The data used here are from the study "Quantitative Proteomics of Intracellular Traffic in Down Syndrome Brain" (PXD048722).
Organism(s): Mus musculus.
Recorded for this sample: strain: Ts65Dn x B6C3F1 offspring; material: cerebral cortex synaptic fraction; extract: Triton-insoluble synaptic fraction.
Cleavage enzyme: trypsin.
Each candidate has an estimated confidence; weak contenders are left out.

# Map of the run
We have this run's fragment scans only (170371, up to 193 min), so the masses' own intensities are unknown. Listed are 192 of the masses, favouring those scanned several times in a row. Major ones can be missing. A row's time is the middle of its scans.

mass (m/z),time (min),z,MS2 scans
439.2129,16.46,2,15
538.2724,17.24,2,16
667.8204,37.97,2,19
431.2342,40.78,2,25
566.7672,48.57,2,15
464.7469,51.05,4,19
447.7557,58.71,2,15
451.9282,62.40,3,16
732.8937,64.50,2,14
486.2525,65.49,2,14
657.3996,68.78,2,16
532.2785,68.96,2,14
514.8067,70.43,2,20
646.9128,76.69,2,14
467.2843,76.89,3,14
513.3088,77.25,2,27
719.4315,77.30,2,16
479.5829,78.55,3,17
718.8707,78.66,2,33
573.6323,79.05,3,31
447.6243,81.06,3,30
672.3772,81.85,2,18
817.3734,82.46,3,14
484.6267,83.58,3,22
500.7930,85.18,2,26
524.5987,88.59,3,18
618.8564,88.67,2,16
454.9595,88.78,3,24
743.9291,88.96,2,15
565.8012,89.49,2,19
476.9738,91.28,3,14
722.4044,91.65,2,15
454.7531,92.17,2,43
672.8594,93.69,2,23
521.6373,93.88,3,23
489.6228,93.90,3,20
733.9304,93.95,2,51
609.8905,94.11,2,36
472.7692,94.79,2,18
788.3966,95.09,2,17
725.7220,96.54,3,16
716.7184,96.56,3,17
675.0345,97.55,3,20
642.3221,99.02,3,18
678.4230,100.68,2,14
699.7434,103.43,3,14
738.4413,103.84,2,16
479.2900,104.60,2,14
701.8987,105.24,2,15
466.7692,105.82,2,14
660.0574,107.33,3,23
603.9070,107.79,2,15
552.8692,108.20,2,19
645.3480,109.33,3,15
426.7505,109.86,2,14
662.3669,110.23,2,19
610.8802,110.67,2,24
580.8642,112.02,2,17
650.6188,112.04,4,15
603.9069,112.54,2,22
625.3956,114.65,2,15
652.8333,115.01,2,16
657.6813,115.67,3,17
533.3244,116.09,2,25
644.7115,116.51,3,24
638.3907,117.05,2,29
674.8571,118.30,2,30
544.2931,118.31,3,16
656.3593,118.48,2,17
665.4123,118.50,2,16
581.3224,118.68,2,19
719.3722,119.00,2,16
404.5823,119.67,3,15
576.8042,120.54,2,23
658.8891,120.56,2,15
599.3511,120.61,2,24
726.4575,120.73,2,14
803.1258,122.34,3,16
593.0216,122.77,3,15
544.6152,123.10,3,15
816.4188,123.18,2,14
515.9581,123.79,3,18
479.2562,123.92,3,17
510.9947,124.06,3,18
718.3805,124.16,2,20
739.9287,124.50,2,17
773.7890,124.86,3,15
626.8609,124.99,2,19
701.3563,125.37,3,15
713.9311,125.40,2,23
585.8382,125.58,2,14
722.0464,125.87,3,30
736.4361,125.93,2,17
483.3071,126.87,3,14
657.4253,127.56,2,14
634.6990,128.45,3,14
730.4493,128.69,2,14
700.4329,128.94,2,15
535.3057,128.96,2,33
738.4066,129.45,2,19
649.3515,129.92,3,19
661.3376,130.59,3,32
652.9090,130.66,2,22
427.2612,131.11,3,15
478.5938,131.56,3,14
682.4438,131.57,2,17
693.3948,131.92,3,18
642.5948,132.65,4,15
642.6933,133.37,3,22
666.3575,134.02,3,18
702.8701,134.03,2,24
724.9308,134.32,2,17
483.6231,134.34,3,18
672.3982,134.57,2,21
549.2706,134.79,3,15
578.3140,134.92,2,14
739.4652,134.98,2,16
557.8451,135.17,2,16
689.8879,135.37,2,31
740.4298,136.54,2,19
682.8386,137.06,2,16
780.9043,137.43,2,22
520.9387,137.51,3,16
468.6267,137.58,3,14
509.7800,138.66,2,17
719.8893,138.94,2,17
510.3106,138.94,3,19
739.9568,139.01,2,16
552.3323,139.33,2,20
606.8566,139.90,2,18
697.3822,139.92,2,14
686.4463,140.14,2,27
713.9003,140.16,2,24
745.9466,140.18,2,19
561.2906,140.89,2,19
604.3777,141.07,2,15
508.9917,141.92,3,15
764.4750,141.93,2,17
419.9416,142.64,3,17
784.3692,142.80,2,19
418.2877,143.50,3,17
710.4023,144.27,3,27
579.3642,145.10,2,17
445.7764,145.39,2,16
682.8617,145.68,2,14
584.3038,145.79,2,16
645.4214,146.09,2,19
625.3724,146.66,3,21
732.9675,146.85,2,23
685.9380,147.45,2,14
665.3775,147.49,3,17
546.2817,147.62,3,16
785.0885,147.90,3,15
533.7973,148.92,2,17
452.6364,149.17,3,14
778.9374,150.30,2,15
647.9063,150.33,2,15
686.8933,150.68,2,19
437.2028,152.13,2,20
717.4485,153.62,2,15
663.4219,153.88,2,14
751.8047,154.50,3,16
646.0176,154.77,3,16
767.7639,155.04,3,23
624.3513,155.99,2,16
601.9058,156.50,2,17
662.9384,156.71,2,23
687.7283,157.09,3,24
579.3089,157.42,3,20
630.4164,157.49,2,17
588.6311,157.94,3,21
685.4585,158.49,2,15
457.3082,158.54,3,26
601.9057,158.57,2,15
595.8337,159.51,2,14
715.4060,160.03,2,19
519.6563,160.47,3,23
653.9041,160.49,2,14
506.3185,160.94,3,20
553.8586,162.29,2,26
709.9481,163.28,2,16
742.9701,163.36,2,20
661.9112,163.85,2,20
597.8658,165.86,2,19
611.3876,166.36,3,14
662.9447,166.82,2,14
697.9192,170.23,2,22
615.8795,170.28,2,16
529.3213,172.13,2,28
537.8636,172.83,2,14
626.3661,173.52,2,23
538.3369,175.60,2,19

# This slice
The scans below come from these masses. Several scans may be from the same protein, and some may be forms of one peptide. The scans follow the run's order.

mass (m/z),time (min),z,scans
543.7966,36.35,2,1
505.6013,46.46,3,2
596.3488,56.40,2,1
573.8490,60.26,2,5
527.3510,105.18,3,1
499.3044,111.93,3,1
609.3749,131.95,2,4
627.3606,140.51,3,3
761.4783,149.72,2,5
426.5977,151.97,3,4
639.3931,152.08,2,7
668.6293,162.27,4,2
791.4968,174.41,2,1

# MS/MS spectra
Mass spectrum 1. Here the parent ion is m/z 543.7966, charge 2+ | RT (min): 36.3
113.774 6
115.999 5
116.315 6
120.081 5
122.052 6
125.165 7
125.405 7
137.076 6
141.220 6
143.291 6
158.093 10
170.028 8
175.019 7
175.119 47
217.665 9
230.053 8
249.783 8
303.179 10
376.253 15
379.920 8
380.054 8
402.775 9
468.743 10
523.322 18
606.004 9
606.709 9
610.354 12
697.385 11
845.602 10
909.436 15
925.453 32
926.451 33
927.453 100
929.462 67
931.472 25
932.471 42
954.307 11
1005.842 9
Rank 1: [TMTpro]-AFSSSQR
Reliability: 98%
Fragment ions:
| m/z | ion |
|---|---|
| 175.119 | y(1) |
| 523.322 | b(2) |
| 376.253 | b(1) |
| 610.354 | b(3) |
| 697.385 | b(4) |
| 158.093 | y(1)-NH3 |
| 303.179 | y(2) |
| 120.081 | imm(F) |

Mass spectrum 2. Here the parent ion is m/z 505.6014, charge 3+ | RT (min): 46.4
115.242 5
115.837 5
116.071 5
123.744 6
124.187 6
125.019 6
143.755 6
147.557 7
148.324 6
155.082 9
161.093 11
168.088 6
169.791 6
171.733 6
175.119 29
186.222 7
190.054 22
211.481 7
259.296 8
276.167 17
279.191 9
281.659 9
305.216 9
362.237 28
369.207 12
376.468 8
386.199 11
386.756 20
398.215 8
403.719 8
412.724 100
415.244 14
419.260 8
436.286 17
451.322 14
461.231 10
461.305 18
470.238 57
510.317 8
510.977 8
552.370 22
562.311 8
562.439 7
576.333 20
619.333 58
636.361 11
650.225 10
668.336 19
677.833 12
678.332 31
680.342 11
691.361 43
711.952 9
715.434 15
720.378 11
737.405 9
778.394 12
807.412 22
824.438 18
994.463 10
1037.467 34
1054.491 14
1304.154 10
Rank 1: [TMTpro]-GVDDSTGFRTR
Reliability: 99%
Fragment ions:
| m/z | ion |
|---|---|
| 412.724 | y(7)++ |
| 619.333 | y(5)-NH3 |
| 470.238 | y(8)++ |
| 691.361 | b(4) |
| 1037.467 | y(9)-NH3 |
| 175.119 | y(1) |
| 362.237 | b(1) |
| 807.412 | y(7)-NH3 |
| 576.333 | b(3) |
| 461.305 | b(2) |
| 824.438 | y(7) |
| 276.167 | y(2) |
| 415.244 | y(3)-NH3 |
| 1054.491 | y(9) |
| 778.394 | b(5) |
| 369.207 | y(6)++ |
| 720.378 | y(6)-NH3 |
| 636.361 | y(5) |
| 461.231 | y(8)-H2O++ |
| 737.405 | y(6) |
| 305.216 | cleaved tag |
| 281.659 | y(4)-NH3++ |
| 562.311 | y(4)-NH3 |
| 403.719 | y(7)-H2O++ |

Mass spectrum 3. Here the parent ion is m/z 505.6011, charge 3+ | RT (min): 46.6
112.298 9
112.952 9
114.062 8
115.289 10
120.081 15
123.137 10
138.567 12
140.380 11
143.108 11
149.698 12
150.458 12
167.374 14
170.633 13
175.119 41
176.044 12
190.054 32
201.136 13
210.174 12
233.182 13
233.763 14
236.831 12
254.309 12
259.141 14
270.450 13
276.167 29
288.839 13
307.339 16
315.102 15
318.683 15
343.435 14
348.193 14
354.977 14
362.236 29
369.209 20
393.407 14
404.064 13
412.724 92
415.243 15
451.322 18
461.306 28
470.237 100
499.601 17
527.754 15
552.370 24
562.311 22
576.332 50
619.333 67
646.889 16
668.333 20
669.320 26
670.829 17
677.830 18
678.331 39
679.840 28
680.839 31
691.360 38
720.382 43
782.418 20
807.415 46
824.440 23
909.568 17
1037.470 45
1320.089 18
Same precursor as scan 2 and at about the same time. Recurring here: scan 2's b(3), b(4), y(1), y(2), y(6)++, y(7), y(7)++ and y(8)++.
Rank 1: [TMTpro]-GVDDSTGFRTR
Reliability: 99%
Fragment ions:
| m/z | ion |
|---|---|
| 470.237 | y(8)++ |
| 412.724 | y(7)++ |
| 619.333 | y(5)-NH3 |
| 576.332 | b(3) |
| 807.415 | y(7)-NH3 |
| 1037.470 | y(9)-NH3 |
| 720.382 | y(6)-NH3 |
| 175.119 | y(1) |
| 691.360 | b(4) |
| 276.167 | y(2) |
| 362.236 | b(1) |
| 461.306 | b(2) |
| 824.440 | y(7) |
| 562.311 | y(4)-NH3 |
| 369.209 | y(6)++ |
| 499.601 | p-H2O+++ |
| 527.754 | y(9)++ |
| 415.243 | y(3)-NH3 |
| 318.683 | y(5)++ |
| 120.081 | imm(F) |
| 259.141 | y(2)-NH3 |

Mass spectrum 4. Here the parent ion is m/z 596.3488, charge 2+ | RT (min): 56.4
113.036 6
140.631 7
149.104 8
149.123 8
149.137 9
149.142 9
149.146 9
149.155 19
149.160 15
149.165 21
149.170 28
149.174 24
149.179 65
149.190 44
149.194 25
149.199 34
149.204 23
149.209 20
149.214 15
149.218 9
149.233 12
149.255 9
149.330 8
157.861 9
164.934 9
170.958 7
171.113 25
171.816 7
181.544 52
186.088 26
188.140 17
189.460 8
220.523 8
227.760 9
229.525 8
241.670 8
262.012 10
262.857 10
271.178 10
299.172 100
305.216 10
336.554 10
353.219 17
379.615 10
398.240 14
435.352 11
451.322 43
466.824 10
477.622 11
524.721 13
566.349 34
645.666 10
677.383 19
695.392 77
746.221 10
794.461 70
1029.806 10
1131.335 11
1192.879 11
Rank 1: LGQVVEDK[TMTpro]
Reliability: 99%
Fragment ions:
| m/z | ion |
|---|---|
| 299.172 | b(3) |
| 695.392 | y(3) |
| 794.461 | y(4) |
| 451.322 | y(1) |
| 566.349 | y(2) |
| 171.113 | b(2) |
| 677.383 | y(3)-H2O |
| 398.240 | b(4) |
| 271.178 | a(3) |
| 305.216 | cleaved tag |

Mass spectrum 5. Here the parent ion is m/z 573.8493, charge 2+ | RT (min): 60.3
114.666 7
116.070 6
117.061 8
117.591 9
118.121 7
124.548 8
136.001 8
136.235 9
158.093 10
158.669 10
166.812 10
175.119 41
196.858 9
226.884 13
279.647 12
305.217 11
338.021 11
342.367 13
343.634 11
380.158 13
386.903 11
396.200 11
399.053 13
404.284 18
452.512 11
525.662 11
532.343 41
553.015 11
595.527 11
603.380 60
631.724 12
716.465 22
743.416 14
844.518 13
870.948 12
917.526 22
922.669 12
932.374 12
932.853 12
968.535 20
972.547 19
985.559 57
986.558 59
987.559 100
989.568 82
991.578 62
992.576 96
Rank 1: [TMTpro]-VQALQQR
Reliability: 95%
Fragment ions:
| m/z | ion |
|---|---|
| 603.380 | b(3) |
| 175.119 | y(1) |
| 532.343 | b(2) |
| 716.465 | b(4) |
| 404.284 | b(1) |
| 743.416 | y(6) |
| 844.518 | b(5) |
| 305.217 | cleaved tag |
| 158.093 | y(1)-NH3 |

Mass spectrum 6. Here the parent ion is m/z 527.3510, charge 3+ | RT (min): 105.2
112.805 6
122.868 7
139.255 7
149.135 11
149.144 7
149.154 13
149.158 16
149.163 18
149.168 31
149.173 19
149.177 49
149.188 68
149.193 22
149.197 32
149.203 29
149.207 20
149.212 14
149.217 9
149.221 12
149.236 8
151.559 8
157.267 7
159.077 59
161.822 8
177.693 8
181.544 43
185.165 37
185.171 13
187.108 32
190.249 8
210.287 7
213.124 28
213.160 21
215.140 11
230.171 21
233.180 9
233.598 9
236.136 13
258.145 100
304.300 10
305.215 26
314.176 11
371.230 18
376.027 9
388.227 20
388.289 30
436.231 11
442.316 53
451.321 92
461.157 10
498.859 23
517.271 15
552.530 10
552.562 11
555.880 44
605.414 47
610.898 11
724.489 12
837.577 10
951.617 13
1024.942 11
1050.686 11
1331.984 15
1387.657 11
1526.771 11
Rank 1: SAVLVNLK[TMTpro]K[TMTpro]
Reliability: 99%
Fragment ions:
| m/z | ion |
|---|---|
| 258.145 | b(3) |
| 451.321 | y(1) |
| 159.077 | b(2) |
| 442.316 | y(2)++ |
| 605.414 | y(5)++ |
| 555.880 | y(4)++ |
| 305.215 | cleaved tag |
| 498.859 | y(3)++ |
| 371.230 | b(4) |

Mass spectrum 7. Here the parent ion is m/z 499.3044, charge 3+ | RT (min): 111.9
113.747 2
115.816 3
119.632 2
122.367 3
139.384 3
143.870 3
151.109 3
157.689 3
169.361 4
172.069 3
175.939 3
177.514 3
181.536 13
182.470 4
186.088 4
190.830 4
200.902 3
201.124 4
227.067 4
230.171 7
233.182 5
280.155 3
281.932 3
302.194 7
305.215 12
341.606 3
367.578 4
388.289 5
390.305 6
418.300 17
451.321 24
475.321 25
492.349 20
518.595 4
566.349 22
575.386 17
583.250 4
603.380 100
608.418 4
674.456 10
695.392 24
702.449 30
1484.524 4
Against scan 4, this peptide measures about 304.21 Da heavier. The peaks in common include scan 4's y(1), y(2) and y(3). Shifted by that mass: scan 4's b(2) to 475.321, b(3) to 603.380, b(4) to 702.449.
Rank 1: [TMTpro]-LGQVVEDK[TMTpro]
Reliability: 99%
Fragment ions:
| m/z | ion |
|---|---|
| 603.380 | b(3) |
| 702.449 | b(4) |
| 475.321 | b(2) |
| 695.392 | y(3) |
| 451.321 | y(1) |
| 566.349 | y(2) |
| 418.300 | b(1) |
| 575.386 | a(3) |
| 305.215 | cleaved tag |
| 674.456 | a(4) |
| 390.305 | a(1) |
| 186.088 | GQ internal |

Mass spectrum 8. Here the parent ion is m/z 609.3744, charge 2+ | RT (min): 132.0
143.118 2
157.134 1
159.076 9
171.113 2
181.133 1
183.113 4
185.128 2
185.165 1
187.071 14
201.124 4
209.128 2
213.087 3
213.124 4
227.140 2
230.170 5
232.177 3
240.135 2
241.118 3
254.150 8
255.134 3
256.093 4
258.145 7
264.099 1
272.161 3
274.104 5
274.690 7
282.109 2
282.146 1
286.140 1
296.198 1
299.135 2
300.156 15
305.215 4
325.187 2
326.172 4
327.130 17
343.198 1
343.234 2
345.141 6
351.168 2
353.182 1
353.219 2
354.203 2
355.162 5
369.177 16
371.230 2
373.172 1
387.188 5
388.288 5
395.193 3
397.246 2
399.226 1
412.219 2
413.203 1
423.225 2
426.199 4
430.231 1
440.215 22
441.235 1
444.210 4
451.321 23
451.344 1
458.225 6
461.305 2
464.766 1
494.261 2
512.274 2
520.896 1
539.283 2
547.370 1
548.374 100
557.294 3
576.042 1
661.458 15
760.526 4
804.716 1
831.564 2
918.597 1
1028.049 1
Rank 1: DALSAVLPK[TMTpro]
Reliability: 99%
Fragment ions:
| m/z | ion |
|---|---|
| 548.374 | y(2) |
| 451.321 | y(1) |
| 440.215 | b(5)-H2O |
| 369.177 | b(4)-H2O |
| 300.156 | b(3) |
| 661.458 | y(3) |
| 187.071 | b(2) |
| 159.076 | a(2) |
| 258.145 | SAV internal |
| 458.225 | b(5) |
| 387.188 | b(4) |
| 183.113 | LS-H2O internal |
| 305.215 | cleaved tag |
| 760.526 | y(4) |
| 201.124 | LS internal |
| 272.161 | a(3) |
| 557.294 | b(6) |
| 240.135 | SAV-H2O internal |
| 539.283 | b(6)-H2O |
| 143.118 | AV-CO internal |
| 171.113 | AV internal |
| 185.128 | AL internal |
| 831.564 | y(5) |
| 371.230 | LSAV internal |
| 430.231 | a(5) |
| 282.146 | b(3)-H2O |
| 343.198 | ALSA internal |
| 157.134 | AL-CO internal |
| 918.597 | y(6) |

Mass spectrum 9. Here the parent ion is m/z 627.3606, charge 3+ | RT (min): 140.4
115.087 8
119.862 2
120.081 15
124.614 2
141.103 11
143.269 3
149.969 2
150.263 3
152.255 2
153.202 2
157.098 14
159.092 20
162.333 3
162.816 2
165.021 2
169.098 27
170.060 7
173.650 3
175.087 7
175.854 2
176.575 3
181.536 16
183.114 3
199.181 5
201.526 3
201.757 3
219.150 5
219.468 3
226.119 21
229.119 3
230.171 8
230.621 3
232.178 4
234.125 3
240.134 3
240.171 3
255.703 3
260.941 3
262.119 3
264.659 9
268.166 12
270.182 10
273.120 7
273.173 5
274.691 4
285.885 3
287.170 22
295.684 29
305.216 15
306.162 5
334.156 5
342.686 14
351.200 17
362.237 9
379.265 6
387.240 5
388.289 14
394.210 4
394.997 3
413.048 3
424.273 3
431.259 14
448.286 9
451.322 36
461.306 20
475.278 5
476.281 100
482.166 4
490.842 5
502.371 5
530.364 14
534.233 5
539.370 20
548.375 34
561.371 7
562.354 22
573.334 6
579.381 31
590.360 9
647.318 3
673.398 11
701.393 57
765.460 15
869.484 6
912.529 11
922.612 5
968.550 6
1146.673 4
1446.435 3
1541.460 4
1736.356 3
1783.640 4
Rank 1: [TMTpro]-GNPQPAVFWQK[TMTpro]
Reliability: 99%
Fragment ions:
| m/z | ion |
|---|---|
| 476.281 | b(2) |
| 701.393 | b(4) |
| 451.322 | y(1) |
| 579.381 | y(2) |
| 562.354 | y(2)-NH3 |
| 159.092 | imm(W) |
| 120.081 | imm(F) |
| 305.216 | cleaved tag |
| 765.460 | y(3) |
| 268.166 | PAV internal |
| 673.398 | a(4) |
| 912.529 | y(4) |
| 448.286 | a(2) |
| 362.237 | b(1) |
| 561.371 | y(2)-H2O |
| 869.484 | b(6) |
| 968.550 | b(7) |
| 573.334 | b(3) |
| 394.210 | PQPA internal |

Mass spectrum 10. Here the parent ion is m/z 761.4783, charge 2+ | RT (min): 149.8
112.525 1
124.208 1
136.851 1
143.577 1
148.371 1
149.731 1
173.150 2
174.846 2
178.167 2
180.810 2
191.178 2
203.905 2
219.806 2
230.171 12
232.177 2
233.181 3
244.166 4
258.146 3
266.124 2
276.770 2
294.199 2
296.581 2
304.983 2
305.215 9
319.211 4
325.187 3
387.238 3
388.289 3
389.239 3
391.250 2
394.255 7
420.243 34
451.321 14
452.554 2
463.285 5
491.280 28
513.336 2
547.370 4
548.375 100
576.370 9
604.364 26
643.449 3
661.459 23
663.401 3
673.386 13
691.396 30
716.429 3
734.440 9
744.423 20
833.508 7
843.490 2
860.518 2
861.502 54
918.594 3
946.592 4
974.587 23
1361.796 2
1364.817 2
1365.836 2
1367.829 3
Against scan 8, this peptide measures about 304.21 Da heavier. The peaks in common include scan 8's y(1), y(2), y(3) and y(6). Shifted by that mass: that scan's b(2) to 491.280, b(3) to 604.364, b(4) to 691.396, b(6) to 861.502.
Rank 1: [TMTpro]-DALSAVLPK[TMTpro]
Reliability: 99%
Fragment ions:
| m/z | ion |
|---|---|
| 548.375 | y(2) |
| 861.502 | b(6) |
| 420.243 | b(1) |
| 691.396 | b(4) |
| 491.280 | b(2) |
| 604.364 | b(3) |
| 661.459 | y(3) |
| 974.587 | b(7) |
| 744.423 | b(5)-H2O |
| 451.321 | y(1) |
| 673.386 | b(4)-H2O |
| 576.370 | a(3) |
| 305.215 | cleaved tag |
| 833.508 | a(6) |
| 463.285 | a(2) |
| 946.592 | a(7) |
| 663.401 | a(4) |
| 918.594 | y(6) |
| 258.146 | SAV internal |
| 643.449 | y(3)-H2O |
| 843.490 | b(6)-H2O |

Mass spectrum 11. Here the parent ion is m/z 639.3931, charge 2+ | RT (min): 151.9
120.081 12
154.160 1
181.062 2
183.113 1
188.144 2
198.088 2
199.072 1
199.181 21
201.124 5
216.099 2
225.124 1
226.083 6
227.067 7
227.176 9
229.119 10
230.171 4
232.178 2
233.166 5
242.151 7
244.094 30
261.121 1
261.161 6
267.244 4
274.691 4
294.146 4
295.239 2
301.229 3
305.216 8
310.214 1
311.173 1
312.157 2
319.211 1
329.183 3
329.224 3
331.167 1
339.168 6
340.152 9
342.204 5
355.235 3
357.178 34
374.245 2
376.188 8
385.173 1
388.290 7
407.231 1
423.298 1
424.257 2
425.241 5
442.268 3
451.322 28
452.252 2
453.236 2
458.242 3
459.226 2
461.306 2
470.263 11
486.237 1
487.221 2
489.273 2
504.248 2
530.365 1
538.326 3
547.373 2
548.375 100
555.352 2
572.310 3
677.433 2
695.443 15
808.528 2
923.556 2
Rank 1: LLQDLFPK[TMTpro]
Reliability: 99%
Fragment ions:
| m/z | ion |
|---|---|
| 548.375 | y(2) |
| 357.178 | LQD internal |
| 244.094 | QD internal |
| 451.322 | y(1) |
| 199.181 | a(2) |
| 695.443 | y(3) |
| 120.081 | imm(F) |
| 470.263 | b(4) |
| 229.119 | DL internal |
| 227.176 | b(2) |
| 376.188 | DLF internal |
| 305.216 | cleaved tag |
| 242.151 | LQ internal |
| 261.161 | LF internal |
| 233.166 | LF-CO internal |
| 201.124 | DL-CO internal |
| 442.268 | a(4) |
| 355.235 | b(3) |
| 216.099 | QD-CO internal |
| 504.248 | QDLF internal |
| 453.236 | b(4)-NH3 |
| 808.528 | y(4) |
| 452.252 | b(4)-H2O |
| 677.433 | y(3)-H2O |
| 923.556 | y(5) |
| 530.365 | y(2)-H2O |

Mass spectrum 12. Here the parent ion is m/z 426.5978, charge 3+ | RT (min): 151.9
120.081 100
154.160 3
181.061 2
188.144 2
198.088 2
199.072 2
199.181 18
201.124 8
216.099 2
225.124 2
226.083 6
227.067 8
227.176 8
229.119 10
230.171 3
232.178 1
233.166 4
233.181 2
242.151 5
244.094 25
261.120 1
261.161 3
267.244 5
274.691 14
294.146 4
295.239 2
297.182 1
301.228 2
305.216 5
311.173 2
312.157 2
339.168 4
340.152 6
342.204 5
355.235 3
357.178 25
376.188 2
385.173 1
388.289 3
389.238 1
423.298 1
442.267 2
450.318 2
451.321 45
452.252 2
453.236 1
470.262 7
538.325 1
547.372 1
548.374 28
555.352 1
Same neutral mass as scan 11, in a different charge state and at about the same time. The peaks in common include that scan's b(2), b(3), b(4), y(1) and y(2).
Rank 1: LLQDLFPK[TMTpro]
Reliability: 95%
Fragment ions:
| m/z | ion |
|---|---|
| 120.081 | imm(F) |
| 451.321 | y(1) |
| 548.374 | y(2) |
| 357.178 | LQD internal |
| 244.094 | QD internal |
| 199.181 | a(2) |
| 274.691 | y(2)++ |
| 229.119 | DL internal |
| 227.176 | b(2) |
| 201.124 | DL-CO internal |
| 470.262 | b(4) |
| 242.151 | LQ internal |
| 305.216 | cleaved tag |
| 233.166 | LF-CO internal |
| 261.161 | LF internal |
| 355.235 | b(3) |
| 216.099 | QD-CO internal |
| 442.267 | a(4) |
| 376.188 | DLF internal |
| 452.252 | b(4)-H2O |
| 453.236 | b(4)-NH3 |

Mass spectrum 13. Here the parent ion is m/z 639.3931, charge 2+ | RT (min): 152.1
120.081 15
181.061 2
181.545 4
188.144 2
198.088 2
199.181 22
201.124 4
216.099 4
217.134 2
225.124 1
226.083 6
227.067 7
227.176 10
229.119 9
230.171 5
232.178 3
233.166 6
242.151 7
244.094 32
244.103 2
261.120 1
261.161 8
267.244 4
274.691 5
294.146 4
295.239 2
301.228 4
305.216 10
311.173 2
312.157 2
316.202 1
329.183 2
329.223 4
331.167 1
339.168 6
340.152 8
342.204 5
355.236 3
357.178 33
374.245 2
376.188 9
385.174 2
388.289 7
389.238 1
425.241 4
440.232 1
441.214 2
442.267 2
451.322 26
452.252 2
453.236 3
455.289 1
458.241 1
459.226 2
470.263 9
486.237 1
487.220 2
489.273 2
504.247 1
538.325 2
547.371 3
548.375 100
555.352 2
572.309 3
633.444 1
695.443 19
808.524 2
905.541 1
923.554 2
The same precursor as scan 11 and at about the same time. Recurring here: scan 11's b(2), b(3), b(4), y(1), y(2), y(3), y(4) and y(5).
Rank 1: LLQDLFPK[TMTpro]
Reliability: 99%
Fragment ions:
| m/z | ion |
|---|---|
| 548.375 | y(2) |
| 357.178 | LQD internal |
| 244.094 | QD internal |
| 451.322 | y(1) |
| 199.181 | a(2) |
| 695.443 | y(3) |
| 120.081 | imm(F) |
| 227.176 | b(2) |
| 305.216 | cleaved tag |
| 376.188 | DLF internal |
| 229.119 | DL internal |
| 470.263 | b(4) |
| 261.161 | LF internal |
| 242.151 | LQ internal |
| 233.166 | LF-CO internal |
| 216.099 | QD-CO internal |
| 201.124 | DL-CO internal |
| 355.236 | b(3) |
| 453.236 | b(4)-NH3 |
| 808.524 | y(4) |
| 442.267 | a(4) |
| 923.554 | y(5) |
| 452.252 | b(4)-H2O |
| 504.247 | QDLF internal |
| 905.541 | y(5)-H2O |

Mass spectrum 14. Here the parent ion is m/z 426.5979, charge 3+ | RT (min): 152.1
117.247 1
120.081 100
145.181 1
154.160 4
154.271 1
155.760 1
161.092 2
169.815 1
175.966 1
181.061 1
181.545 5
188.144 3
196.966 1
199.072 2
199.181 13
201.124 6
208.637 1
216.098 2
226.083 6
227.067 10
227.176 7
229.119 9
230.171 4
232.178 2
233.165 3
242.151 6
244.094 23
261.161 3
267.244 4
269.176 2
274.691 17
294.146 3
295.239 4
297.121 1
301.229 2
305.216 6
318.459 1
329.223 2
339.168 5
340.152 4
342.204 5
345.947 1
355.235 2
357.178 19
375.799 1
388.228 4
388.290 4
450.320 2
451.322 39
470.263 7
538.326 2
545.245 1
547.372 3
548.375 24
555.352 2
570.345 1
The same neutral mass as scan 11, in a different charge state and at about the same time. Recurring here: that scan's b(2), b(3), b(4), y(1) and y(2).
Rank 1: LLQDLFPK[TMTpro]
Reliability: 95%
Fragment ions:
| m/z | ion |
|---|---|
| 120.081 | imm(F) |
| 451.322 | y(1) |
| 548.375 | y(2) |
| 244.094 | QD internal |
| 357.178 | LQD internal |
| 274.691 | y(2)++ |
| 199.181 | a(2) |
| 229.119 | DL internal |
| 470.263 | b(4) |
| 227.176 | b(2) |
| 305.216 | cleaved tag |
| 242.151 | LQ internal |
| 201.124 | DL-CO internal |
| 233.165 | LF-CO internal |
| 261.161 | LF internal |
| 216.098 | QD-CO internal |
| 355.235 | b(3) |

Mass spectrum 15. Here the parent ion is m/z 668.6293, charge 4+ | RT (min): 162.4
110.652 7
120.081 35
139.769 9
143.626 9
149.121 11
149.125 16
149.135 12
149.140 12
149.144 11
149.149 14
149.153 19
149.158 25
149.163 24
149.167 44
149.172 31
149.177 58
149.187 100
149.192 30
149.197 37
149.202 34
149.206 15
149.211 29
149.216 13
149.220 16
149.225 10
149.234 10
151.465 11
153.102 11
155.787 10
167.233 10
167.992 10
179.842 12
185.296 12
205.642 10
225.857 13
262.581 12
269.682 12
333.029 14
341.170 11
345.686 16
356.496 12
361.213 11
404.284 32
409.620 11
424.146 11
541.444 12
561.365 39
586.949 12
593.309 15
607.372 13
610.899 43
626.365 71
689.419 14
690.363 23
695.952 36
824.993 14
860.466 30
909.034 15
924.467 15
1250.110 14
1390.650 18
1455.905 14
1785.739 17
Rank 1: [TMTpro]-VIGDK[TMTpro]VLGEEVSFPLTM[Oxidation]GR
Reliability: 99%
Fragment ions:
| m/z | ion |
|---|---|
| 626.365 | y(6)-CH4SO |
| 610.899 | b(6)++ |
| 561.365 | b(5)++ |
| 695.952 | b(8)++ |
| 120.081 | imm(F) |
| 404.284 | b(1) |
| 860.466 | y(8)-CH4SO |
| 690.363 | y(6) |
| 345.686 | y(6)++ |
| 593.309 | y(5) |
| 909.034 | b(12)-H2O++ |
| 924.467 | y(8) |
| 824.993 | b(10)++ |
| 689.419 | b(4) |

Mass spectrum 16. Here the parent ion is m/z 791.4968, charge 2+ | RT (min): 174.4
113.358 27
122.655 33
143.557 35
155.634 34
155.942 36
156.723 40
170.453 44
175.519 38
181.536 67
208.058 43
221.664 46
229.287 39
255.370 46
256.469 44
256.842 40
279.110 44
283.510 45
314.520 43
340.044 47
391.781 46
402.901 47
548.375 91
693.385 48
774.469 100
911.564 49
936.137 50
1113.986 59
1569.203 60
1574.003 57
Rank 1: [TMTpro]-LLQDLFPK[TMTpro]
Reliability: 90%
Fragment ions:
| m/z | ion |
|---|---|
| 774.469 | b(4) |
| 548.375 | y(2) |

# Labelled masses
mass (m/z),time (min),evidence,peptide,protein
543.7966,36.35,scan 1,[TMTpro]-AFSSSQR,Robo2
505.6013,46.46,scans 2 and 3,[TMTpro]-GVDDSTGFRTR,Pde2a
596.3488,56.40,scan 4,LGQVVEDK[TMTpro],Pde2a
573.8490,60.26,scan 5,[TMTpro]-VQALQQR,Pde2a
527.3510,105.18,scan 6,SAVLVNLK[TMTpro]K[TMTpro],Robo2
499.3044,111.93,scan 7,[TMTpro]-LGQVVEDK[TMTpro],Pde2a
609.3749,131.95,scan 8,DALSAVLPK[TMTpro],Pde2a
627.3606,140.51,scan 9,[TMTpro]-GNPQPAVFWQK[TMTpro],Robo2
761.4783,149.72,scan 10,[TMTpro]-DALSAVLPK[TMTpro],Pde2a
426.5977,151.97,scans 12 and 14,LLQDLFPK[TMTpro],Pde2a
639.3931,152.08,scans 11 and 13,LLQDLFPK[TMTpro],Pde2a
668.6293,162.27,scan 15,[TMTpro]-VIGDK[TMTpro]VLGEEVSFPLTM[Oxidation]GR,Pde2a
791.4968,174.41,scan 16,[TMTpro]-LLQDLFPK[TMTpro],Pde2a

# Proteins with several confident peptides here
- Scans 1, 6 and 9: 3 peptides of Roundabout homolog 2 (Robo2, Q7TPD3). These scans cover residues 343-353, 700-708 and 1259-1265 of its 1470 residues.
- Scans 2, 3, 4, 5, 7, 8, 10, 11, 12, 13, 14, 15 and 16: 6 peptides of cGMP-dependent 3',5'-cyclic phosphodiesterase (Pde2a, Q922S4). These scans cover residues 67-75, 189-195, 272-298, 489-499 and 872-879 of its 939 residues.